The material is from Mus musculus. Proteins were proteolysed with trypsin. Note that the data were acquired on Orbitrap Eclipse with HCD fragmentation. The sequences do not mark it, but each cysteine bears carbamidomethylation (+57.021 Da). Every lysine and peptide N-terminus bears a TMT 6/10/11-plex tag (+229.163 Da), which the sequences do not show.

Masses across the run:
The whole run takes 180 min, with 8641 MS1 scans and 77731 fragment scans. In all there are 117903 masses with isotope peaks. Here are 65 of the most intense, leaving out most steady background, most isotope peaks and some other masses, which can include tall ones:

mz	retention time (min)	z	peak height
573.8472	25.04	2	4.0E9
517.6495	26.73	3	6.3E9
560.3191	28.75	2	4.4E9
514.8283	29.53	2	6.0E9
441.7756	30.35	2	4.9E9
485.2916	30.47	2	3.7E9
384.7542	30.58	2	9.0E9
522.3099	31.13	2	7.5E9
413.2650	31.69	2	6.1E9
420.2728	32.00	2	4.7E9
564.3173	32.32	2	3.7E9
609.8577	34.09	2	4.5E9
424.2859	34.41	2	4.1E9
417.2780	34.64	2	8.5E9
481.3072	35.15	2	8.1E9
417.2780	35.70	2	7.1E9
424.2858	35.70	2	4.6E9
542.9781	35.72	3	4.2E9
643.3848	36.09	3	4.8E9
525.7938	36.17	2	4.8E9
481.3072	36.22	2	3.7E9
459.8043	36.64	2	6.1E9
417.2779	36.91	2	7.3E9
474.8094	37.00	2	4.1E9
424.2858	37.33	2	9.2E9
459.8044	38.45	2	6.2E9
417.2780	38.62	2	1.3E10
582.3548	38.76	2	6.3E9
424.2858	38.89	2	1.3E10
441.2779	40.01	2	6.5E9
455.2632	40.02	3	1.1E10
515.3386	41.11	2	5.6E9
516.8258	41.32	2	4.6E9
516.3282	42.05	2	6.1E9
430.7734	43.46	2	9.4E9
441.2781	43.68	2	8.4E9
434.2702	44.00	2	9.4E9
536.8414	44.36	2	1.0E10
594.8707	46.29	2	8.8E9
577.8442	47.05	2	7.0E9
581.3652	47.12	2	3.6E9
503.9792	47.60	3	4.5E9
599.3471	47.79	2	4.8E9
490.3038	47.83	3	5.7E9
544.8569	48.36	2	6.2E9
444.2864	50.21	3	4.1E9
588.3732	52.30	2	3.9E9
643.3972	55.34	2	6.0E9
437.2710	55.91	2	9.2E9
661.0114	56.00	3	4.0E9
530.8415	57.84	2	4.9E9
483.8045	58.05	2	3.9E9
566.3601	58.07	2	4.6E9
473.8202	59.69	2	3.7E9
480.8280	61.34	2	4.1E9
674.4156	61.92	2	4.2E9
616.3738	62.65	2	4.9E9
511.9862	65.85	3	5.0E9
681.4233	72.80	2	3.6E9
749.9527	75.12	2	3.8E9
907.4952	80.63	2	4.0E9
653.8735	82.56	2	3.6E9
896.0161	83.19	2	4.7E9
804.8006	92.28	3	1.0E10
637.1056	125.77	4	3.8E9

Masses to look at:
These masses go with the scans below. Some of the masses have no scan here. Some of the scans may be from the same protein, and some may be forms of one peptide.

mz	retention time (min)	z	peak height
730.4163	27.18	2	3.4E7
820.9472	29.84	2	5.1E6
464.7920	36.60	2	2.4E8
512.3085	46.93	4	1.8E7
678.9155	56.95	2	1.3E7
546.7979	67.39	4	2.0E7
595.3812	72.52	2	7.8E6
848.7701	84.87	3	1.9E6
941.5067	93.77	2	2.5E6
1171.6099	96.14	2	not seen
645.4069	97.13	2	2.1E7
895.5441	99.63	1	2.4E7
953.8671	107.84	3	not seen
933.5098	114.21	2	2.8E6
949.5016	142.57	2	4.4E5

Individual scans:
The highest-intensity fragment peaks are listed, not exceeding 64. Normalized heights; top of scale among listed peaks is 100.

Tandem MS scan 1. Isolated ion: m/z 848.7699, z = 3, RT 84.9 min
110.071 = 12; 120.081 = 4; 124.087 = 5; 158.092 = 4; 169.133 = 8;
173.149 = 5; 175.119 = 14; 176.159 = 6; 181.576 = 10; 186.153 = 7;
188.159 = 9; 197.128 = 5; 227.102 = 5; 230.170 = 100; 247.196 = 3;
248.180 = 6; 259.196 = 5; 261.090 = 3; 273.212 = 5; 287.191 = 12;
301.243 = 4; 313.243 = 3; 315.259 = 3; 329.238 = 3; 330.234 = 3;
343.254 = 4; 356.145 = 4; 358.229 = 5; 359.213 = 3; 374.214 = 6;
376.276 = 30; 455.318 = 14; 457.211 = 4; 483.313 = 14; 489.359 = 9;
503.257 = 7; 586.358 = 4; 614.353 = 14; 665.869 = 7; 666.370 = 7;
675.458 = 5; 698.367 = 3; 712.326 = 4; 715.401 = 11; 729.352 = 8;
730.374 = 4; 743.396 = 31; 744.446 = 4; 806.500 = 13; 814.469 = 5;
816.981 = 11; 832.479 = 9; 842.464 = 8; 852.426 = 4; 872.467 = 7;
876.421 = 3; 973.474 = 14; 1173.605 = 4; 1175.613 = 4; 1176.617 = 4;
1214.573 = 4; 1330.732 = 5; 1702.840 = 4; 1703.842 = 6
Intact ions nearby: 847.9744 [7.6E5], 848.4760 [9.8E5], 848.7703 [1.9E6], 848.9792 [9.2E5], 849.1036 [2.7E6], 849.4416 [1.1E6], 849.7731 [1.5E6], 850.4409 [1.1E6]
Peaks accounted for:
- imm. F, 120.081
- y1-NH3, 158.092
- y1, 175.119
- whole tag, 230.170
- a1, 259.196
- b1, 287.191
- internal-PEE, 356.145
- y3, 374.214
- a3, 455.318
- internal-PVME, 457.211
- b3, 483.313
- y4, 503.257
- a4, 586.358
- b4, 614.353
- y9++, 665.869
- y9++ isotope, 666.370
- y6-NH3, 712.326
- a5, 715.401
- y6, 729.352
- internal-PCDK, 730.374
- b5, 743.396
- a6, 814.469
- b6, 842.464
- y7, 876.421
- y8, 973.474
- b9, 1214.573
- y9, 1330.732
- y12, 1702.840
- y12 isotope, 1703.842
Ranked matches:
#1 GPVMEVPCDKPFPEEQAR	confident

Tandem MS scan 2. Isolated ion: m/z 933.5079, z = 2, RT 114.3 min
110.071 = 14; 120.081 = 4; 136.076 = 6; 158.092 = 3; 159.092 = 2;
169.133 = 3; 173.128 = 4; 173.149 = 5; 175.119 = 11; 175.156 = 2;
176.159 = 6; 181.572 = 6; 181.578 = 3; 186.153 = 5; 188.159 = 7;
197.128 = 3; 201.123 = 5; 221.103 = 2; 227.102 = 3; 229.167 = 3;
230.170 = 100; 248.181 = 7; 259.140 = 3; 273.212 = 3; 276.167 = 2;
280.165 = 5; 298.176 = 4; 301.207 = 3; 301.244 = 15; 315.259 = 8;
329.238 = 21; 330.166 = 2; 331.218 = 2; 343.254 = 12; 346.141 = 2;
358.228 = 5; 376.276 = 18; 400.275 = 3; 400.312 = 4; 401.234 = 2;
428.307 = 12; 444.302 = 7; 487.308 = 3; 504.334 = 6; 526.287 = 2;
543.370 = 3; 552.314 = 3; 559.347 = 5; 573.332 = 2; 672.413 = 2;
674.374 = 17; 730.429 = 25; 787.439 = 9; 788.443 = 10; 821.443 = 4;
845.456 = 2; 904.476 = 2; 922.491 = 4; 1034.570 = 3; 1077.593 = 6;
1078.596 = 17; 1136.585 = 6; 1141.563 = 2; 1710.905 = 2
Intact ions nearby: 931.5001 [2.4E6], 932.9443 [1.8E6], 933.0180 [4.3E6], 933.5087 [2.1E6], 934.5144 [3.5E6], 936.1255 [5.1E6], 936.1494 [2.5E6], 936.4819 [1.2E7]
Peaks accounted for:
- imm. F, 120.081
- whole tag, 230.170
- a1, 301.244
- b1, 329.238
- internal-VMD, 346.141
- y1, 376.276
- a2, 400.312
- b2, 428.307
- y2-NH3, 487.308
- y2, 504.334
- b3, 559.347
- b4, 674.374
- y4, 730.429
- b5, 821.443
- y5, 845.456
- b6-H2O, 904.476
- b6, 922.491
- b8, 1136.585
Ranked matches:
#1 VVMDFTVDPEQK	confident
Looks chimeric with: LTVEDPVTVEYITR, 2+, precursor 932.52. Ions: y1 175.119, y2 276.167, b2 444.302, b3 543.370, y4 552.314, b4 672.413, b5 787.439, y9 1077.593

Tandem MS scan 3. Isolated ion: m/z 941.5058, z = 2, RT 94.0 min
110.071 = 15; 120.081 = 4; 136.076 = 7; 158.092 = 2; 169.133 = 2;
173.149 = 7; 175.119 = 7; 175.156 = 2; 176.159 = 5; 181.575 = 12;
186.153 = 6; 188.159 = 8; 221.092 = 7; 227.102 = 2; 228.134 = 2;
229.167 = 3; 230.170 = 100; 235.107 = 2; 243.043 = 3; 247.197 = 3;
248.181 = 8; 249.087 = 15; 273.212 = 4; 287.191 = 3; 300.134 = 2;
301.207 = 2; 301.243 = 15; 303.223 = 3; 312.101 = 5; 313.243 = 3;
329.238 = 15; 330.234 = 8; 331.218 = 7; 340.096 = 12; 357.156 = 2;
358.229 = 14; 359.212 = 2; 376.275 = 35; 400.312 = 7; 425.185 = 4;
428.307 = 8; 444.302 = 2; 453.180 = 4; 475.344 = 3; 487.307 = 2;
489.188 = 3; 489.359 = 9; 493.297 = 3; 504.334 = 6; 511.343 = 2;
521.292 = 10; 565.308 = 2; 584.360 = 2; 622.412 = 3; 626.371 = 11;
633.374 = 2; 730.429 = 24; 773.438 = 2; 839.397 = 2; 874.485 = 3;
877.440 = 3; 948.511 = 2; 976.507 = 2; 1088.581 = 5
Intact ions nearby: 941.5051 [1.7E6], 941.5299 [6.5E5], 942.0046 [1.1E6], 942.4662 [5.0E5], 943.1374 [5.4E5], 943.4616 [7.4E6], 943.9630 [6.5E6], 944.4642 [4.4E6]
Relative to scan 2, the neutral mass is about 16.00 Da heavier. The peaks in common include scan 2's b1, b2, y1, y2 and y4.
Peaks accounted for:
- imm. F, 120.081
- whole tag, 230.170
- a1, 301.243
- b1, 329.238
- y1, 376.275
- a2, 400.312
- b2, 428.307
- y2-NH3, 487.307
- y2, 504.334
- b3-CH4SO, 511.343
- b4-CH4SO, 626.371
- y3, 633.374
- y4, 730.429
- b5-CH4SO, 773.438
- b6-CH4SO, 874.485
- b8-CH4SO, 1088.581
Ranked matches:
#1 VVM(+15.99)DFTVDPEQK	confident

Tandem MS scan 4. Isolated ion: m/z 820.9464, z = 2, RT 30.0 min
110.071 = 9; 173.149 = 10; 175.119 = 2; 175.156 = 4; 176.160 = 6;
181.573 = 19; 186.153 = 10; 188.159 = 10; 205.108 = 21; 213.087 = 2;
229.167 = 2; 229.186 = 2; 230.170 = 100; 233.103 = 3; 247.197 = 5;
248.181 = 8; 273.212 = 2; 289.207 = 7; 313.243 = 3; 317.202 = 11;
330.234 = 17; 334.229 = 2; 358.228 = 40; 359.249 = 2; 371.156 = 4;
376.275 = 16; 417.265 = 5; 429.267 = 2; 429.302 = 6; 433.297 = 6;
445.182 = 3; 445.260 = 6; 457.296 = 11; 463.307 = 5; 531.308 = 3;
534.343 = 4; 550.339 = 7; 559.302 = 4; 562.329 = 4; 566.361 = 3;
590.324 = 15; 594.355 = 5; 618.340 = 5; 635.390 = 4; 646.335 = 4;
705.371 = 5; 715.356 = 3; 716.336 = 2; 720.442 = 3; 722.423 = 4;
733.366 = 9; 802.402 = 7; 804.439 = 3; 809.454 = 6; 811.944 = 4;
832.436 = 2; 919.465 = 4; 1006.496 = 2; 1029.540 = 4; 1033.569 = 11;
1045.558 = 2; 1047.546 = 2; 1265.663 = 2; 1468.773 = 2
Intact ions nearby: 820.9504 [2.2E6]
Peaks accounted for:
- whole tag, 230.170
- a1, 289.207
- b1, 317.202
- y1-NH3, 359.249
- y1, 376.275
- a2, 417.265
- y2, 433.297
- b2, 445.260
- a3, 531.308
- y3, 534.343
- b3, 559.302
- a4, 618.340
- y4, 635.390
- b4, 646.335
- a5, 705.371
- b5-H2O, 715.356
- b5-NH3, 716.336
- y5, 722.423
- b5, 733.366
- a6, 804.439
- y6, 809.454
- precursor-H2O++, 811.944
- b6, 832.436
- b7, 919.465
- b8, 1006.496
Ranked matches:
#1 SQNSSVSSTTGK	confident

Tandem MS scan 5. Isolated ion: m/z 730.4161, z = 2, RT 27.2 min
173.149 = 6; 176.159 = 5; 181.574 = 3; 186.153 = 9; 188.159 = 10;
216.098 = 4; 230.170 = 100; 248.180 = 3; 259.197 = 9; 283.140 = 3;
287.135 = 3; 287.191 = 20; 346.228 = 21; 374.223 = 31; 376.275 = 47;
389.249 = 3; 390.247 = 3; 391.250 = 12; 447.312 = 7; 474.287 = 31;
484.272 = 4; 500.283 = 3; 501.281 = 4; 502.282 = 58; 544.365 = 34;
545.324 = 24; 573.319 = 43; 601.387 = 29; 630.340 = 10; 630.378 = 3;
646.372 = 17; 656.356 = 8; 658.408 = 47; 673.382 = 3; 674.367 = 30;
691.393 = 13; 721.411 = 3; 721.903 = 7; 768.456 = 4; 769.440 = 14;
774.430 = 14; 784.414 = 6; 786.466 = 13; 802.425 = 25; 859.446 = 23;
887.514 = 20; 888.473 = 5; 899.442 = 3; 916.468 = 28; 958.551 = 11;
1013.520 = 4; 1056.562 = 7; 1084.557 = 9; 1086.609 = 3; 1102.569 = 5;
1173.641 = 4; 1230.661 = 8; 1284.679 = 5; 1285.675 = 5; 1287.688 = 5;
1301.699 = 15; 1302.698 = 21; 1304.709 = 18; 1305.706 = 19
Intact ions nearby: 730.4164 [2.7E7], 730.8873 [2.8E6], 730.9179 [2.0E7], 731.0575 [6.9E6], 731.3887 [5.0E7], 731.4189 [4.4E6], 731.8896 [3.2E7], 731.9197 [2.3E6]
Peaks accounted for:
- internal-SQ, 216.098
- whole tag, 230.170
- a1, 259.197
- internal-GGPA, 283.140
- internal-SQA, 287.135
- b1, 287.191
- a2, 346.228
- b2, 374.223
- y1, 376.275
- y2, 447.312
- a3, 474.287
- b3-H2O, 484.272
- b3, 502.282
- y3, 544.365
- a4, 545.324
- b4, 573.319
- y4, 601.387
- a5, 646.372
- b5-H2O, 656.356
- y5, 658.408
- b5, 674.367
- precursor-H2O++, 721.411
- precursor-NH3++, 721.903
- y6-NH3, 769.440
- a6, 774.430
- b6-H2O, 784.414
- y6, 786.466
- b6, 802.425
- b7, 859.446
- y7, 887.514
- a8, 888.473
- b8-NH3, 899.442
- b8, 916.468
- y8, 958.551
- b9, 1013.520
- a10, 1056.562
- b10, 1084.557
- y9, 1086.609
- y10, 1173.641
Ranked matches:
#1 GSQATQGGPAK	confident

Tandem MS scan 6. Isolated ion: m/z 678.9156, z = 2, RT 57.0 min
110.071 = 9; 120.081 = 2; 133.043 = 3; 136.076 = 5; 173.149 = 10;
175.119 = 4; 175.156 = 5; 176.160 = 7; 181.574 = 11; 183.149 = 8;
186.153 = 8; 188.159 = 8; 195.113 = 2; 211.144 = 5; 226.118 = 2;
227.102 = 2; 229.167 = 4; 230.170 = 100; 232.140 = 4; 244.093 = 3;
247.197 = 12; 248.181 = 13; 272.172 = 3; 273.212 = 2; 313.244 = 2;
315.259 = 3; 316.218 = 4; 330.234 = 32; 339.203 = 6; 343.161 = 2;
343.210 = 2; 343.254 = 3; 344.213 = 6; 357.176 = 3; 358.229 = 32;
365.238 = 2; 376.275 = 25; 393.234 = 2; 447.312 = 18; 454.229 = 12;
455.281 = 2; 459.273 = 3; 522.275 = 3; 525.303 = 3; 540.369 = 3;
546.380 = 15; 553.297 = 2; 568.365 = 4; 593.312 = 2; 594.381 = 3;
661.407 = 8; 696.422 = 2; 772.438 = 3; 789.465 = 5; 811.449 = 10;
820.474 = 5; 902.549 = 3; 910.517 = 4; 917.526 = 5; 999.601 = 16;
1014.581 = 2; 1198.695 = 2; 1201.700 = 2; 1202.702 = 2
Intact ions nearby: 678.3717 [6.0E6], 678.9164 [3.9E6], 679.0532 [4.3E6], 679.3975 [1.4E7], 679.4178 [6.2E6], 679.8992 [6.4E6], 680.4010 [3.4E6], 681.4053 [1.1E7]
Peaks accounted for:
- whole tag, 230.170
- a1, 330.234
- internal-PLQ, 339.203
- internal-QDV, 343.161
- internal-LQD, 357.176
- b1, 358.229
- y1, 376.275
- y2, 447.312
- internal-PLQD, 454.229
- b2, 455.281
- a3, 540.369
- y3, 546.380
- internal-PLQDV, 553.297
- b3, 568.365
- y4, 661.407
- b4, 696.422
- y5-NH3, 772.438
- y5, 789.465
- b5, 811.449
- y6, 902.549
- b6, 910.517
- y7, 999.601
Ranked matches:
#1 QPLQDVAK	confident

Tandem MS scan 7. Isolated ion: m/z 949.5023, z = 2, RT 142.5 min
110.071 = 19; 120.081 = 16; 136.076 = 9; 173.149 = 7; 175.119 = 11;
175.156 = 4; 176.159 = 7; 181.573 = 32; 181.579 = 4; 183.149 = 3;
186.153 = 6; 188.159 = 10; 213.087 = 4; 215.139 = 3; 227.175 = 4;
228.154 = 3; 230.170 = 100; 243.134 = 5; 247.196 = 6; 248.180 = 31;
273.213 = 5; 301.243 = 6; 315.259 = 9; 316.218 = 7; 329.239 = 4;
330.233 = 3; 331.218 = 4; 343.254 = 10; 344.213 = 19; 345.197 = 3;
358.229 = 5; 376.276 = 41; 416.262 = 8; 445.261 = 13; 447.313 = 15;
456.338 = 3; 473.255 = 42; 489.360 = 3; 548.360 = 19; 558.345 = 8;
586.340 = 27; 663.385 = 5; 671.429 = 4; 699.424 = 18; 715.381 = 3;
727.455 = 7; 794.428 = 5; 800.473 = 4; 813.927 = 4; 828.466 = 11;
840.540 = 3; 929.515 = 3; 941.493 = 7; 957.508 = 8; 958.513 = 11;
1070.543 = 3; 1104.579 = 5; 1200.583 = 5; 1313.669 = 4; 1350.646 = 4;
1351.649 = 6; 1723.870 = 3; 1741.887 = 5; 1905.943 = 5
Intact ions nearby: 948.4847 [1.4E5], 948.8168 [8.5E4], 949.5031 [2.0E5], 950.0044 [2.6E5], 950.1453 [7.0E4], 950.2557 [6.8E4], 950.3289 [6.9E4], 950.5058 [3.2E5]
Peaks accounted for:
- imm. F, 120.081
- internal-EL-CO, 215.139
- internal-LL, 227.175
- whole tag, 230.170
- internal-EL, 243.134
- a1, 316.218
- b1, 344.213
- y1, 376.276
- a2, 445.261
- y2, 447.313
- b2, 473.255
- y3, 548.360
- a3, 558.345
- b3, 586.340
- y4, 663.385
- a4, 671.429
- b4, 699.424
- y5, 794.428
- a5, 800.473
- b5, 828.466
- a6, 929.515
- y6, 941.493
- b6, 957.508
- y7, 1070.543
- b7, 1104.579
- b9, 1350.646
- b9 isotope, 1351.649
Ranked matches:
#1 NELLEEFMDTAK	confident

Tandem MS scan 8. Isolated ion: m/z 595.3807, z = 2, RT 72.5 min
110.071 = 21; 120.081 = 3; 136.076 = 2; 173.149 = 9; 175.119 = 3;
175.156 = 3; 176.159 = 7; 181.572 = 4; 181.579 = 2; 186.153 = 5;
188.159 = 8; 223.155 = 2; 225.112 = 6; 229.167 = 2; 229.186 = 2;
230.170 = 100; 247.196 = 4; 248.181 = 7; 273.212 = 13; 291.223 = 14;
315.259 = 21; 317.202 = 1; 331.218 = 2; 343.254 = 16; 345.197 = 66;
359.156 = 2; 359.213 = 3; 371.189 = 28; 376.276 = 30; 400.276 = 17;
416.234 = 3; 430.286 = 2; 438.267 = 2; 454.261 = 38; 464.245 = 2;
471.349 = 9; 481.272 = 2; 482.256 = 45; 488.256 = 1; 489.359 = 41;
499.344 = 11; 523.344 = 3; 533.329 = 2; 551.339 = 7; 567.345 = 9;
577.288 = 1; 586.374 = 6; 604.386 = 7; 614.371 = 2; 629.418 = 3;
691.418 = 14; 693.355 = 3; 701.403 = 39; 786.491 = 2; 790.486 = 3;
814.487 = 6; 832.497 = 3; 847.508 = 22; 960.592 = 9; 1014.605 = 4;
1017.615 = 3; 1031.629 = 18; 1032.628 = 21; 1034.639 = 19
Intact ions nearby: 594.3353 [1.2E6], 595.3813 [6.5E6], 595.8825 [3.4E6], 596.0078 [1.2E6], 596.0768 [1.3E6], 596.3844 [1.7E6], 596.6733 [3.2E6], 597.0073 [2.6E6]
Peaks accounted for:
- whole tag, 230.170
- a1, 315.259
- b1, 343.254
- internal-GVSD, 359.156
- y1, 376.276
- b2, 400.276
- a3, 471.349
- y2, 489.359
- b3, 499.344
- b4, 586.374
- y3, 604.386
- y4, 691.418
- b5, 701.403
- a6, 786.491
- y5, 790.486
- b6, 814.487
- y6, 847.508
Ranked matches:
#1 IGVSDIK	confident

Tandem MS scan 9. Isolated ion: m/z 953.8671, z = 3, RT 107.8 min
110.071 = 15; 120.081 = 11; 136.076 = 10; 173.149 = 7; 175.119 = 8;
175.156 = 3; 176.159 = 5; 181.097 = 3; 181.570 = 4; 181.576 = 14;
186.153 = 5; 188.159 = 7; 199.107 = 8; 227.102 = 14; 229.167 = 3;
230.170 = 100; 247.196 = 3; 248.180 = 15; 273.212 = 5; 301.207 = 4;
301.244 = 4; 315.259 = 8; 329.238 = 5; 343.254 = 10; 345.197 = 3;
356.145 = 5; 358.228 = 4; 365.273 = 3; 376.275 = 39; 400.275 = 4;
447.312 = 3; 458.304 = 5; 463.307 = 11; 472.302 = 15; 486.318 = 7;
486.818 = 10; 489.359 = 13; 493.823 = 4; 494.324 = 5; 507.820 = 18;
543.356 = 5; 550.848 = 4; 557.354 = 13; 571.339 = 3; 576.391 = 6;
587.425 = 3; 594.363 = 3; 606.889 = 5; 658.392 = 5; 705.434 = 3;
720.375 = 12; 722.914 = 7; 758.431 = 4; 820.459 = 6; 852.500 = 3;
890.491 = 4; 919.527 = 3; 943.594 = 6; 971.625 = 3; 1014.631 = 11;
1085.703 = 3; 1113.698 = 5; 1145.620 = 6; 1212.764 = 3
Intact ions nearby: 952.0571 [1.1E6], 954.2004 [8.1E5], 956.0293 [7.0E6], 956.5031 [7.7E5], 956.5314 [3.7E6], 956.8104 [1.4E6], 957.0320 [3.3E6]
Peaks accounted for:
- imm. F, 120.081
- whole tag, 230.170
- a1, 315.259
- b1, 343.254
- internal-PEE, 356.145
- y1, 376.275
- b4++, 472.302
- y2, 489.359
- b5++, 507.820
- b6++, 557.354
- b7++, 606.889
- y5, 820.459
- y6, 919.527
- b4, 943.594
- b5, 1014.631
- a6, 1085.703
- b6, 1113.698
- y8, 1145.620
- b7, 1212.764
Ranked matches:
#1 IKNEAVVFPEEPEVSEDLK	confident

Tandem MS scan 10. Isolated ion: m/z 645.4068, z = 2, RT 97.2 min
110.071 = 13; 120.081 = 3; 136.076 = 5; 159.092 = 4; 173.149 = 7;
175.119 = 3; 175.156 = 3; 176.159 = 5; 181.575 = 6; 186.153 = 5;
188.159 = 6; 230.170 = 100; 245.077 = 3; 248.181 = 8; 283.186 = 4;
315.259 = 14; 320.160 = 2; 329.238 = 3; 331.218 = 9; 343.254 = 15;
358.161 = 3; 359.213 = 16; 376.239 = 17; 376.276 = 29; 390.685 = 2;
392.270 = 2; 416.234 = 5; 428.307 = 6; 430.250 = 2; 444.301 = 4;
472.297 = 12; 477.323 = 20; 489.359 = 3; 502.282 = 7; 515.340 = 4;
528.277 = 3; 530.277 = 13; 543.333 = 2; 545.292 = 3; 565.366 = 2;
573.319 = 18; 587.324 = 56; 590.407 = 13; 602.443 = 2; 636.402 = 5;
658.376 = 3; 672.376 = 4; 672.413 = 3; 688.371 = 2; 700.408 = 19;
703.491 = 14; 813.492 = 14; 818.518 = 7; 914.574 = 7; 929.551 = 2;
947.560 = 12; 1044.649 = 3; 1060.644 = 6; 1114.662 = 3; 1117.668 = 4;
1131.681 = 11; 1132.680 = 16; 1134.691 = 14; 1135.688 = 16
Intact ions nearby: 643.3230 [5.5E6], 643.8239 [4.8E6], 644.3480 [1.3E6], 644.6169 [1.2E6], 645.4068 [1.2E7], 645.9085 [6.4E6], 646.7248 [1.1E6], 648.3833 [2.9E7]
Peaks accounted for:
- whole tag, 230.170
- a1, 315.259
- b1, 343.254
- internal-EDI, 358.161
- y1, 376.276
- a2, 444.301
- b2, 472.297
- y2, 477.323
- b3, 587.324
- y3, 590.407
- precursor-H2O++, 636.402
- a4, 672.413
- b4, 700.408
- y4, 703.491
- b5, 813.492
- y5, 818.518
- y6-H2O, 929.551
- y6, 947.560
Ranked matches:
#1 IEDIITK	leaning
#2 IEDLITK	doubtful
The sequence fits with Ile and with Leu.

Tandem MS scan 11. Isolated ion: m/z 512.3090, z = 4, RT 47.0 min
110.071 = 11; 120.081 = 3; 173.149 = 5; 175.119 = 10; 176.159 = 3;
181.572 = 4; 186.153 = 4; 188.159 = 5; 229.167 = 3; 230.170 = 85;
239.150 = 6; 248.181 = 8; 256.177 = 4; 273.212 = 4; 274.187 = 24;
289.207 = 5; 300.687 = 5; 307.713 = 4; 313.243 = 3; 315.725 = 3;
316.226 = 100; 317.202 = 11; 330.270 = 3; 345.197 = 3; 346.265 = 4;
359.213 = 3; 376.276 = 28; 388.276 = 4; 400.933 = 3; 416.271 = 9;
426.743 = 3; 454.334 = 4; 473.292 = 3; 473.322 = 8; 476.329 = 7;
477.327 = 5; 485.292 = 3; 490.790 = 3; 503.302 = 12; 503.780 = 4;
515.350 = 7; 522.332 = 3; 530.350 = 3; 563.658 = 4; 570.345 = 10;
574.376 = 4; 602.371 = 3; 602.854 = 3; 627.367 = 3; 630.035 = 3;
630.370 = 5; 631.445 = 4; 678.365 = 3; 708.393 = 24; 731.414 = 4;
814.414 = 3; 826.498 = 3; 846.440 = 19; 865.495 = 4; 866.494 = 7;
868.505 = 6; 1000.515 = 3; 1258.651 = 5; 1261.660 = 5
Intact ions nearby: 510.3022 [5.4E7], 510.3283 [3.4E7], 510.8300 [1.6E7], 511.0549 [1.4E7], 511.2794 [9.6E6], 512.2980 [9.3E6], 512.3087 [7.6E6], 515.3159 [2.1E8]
Peaks accounted for:
- whole tag, 230.170
- internal-VR, 256.177
- a1, 289.207
- y3-NH3++, 307.713
- y3++, 316.226
- b1, 317.202
- y1, 376.276
- a2, 388.276
- y6+++, 400.933
- b2, 416.271
- internal-DK, 473.292
- b3-H2O, 485.292
- b3, 503.302
- y2-NH3, 515.350
- internal-DKP, 570.345
- a4, 574.376
- b4, 602.371
- y3, 631.445
- b9++, 708.393
- b5, 731.414
- y5-NH3, 826.498
- b6, 846.440
Ranked matches:
#1 SVSVEDKPDVRK	confident

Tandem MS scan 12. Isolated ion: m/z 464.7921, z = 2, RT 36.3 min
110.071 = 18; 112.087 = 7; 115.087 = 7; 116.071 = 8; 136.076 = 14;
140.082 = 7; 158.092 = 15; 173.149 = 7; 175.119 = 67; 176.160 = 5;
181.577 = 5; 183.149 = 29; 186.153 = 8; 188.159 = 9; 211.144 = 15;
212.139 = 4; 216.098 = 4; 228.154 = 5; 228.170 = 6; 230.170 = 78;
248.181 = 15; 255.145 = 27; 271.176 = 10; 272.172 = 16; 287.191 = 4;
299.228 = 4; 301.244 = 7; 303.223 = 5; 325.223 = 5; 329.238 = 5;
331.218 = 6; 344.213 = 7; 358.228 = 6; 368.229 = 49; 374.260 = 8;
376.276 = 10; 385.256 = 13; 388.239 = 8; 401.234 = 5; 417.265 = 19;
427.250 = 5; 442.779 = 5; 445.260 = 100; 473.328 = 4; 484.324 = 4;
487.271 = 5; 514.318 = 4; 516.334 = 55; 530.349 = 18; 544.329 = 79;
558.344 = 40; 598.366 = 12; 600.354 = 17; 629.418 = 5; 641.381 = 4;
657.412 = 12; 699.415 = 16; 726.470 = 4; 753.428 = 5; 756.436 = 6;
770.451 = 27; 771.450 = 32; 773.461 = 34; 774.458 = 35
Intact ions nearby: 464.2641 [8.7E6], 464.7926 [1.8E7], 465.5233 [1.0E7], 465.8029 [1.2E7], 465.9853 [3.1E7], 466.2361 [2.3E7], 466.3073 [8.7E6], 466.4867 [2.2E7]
Peaks accounted for:
- imm. R-NH3, 112.087
- y1-NH3, 158.092
- y1, 175.119
- whole tag, 230.170
- y5++, 271.176
- a1, 303.223
- b1, 331.218
- y3-NH3, 368.229
- y3, 385.256
- b2, 388.239
- a3, 417.265
- b3-H2O, 427.250
- b3, 445.260
- y4, 484.324
- a4, 516.334
- b4, 544.329
- y6, 598.366
- b5, 641.381
Ranked matches:
#1 TGGVPIR	confident

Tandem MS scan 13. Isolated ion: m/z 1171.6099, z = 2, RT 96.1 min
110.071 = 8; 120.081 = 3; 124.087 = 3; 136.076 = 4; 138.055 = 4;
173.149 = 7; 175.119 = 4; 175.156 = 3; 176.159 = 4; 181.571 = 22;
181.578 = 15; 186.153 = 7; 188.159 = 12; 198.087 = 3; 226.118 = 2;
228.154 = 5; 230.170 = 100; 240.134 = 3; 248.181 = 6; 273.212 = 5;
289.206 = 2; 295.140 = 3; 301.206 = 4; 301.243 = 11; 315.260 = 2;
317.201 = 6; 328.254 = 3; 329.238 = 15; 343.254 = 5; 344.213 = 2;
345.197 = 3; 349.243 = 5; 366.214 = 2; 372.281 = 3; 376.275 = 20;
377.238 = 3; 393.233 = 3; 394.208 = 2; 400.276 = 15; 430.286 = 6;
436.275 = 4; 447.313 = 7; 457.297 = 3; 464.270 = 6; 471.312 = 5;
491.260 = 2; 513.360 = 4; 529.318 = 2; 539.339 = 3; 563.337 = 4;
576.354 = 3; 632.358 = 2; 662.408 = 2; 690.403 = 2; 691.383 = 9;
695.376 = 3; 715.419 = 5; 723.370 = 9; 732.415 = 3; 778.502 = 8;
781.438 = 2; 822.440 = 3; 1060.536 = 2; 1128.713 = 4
Peaks accounted for:
- imm. Y, 136.076
- whole tag, 230.170
- a1, 301.243
- b1, 329.238
- a2, 372.281
- y1, 376.275
- b2, 400.276
- b3, 513.360
- y2, 539.339
- b5, 715.419
- y4, 781.438
- b8, 1060.536
Ranked matches:
#1 VAISDTEDCVQLNQYK with an M+1 precursor	confident

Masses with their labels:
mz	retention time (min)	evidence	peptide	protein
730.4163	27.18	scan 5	GSQATQGGPAK	Camkk1
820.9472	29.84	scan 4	SQNSSVSSTTGK	Ston2
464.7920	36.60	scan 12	TGGVPIR	Rgs6
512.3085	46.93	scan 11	SVSVEDKPDVRK	Ston2
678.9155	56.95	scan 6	QPLQDVAK	Rgs6
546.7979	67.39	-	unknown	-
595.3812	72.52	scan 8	IGVSDIK	Camkk1
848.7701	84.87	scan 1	GPVMEVPCDKPFPEEQAR	Camkk1
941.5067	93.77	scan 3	VVM(+15.99)DFTVDPEQK	Ptcd3
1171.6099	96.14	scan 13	VAISDTEDCVQLNQYK with an M+1 precursor	Camkk1
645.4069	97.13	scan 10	IEDIITK (I or L uncertain)	Rgs6 (or a close relative)
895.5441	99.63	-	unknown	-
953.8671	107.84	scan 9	IKNEAVVFPEEPEVSEDLK	Camkk1
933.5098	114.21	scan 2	VVMDFTVDPEQK	Ptcd3
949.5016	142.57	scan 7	NELLEEFMDTAK	Ptcd3

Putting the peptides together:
- Scans 1, 5, 8, 9 and 13: 5 peptides of Calcium/calmodulin-dependent protein kinase kinase 1 (Camkk1, Q8VBY2). These scans cover residues 114-129, 178-188, 236-253, 365-383 and 398-404 of its 505 residues.
- Scans 2, 3 and 7: 2 peptides of Small ribosomal subunit protein mS39 (Ptcd3, Q14C51). These scans cover residues 608-619 and 649-660 of its 685 residues.
- Scans 4 and 11: 2 peptides of Stonin-2 (Ston2, Q8BZ60). These scans cover residues 339-350 and 846-857 of its 895 residues.
- Scans 6, 10 and 12: 3 peptides of Regulator of G-protein signaling 6 (Rgs6, Q9Z2H2). These scans cover residues 29-35, 41-47 and 375-382 of its 472 residues. 1 of the peptides could also come from a close relative.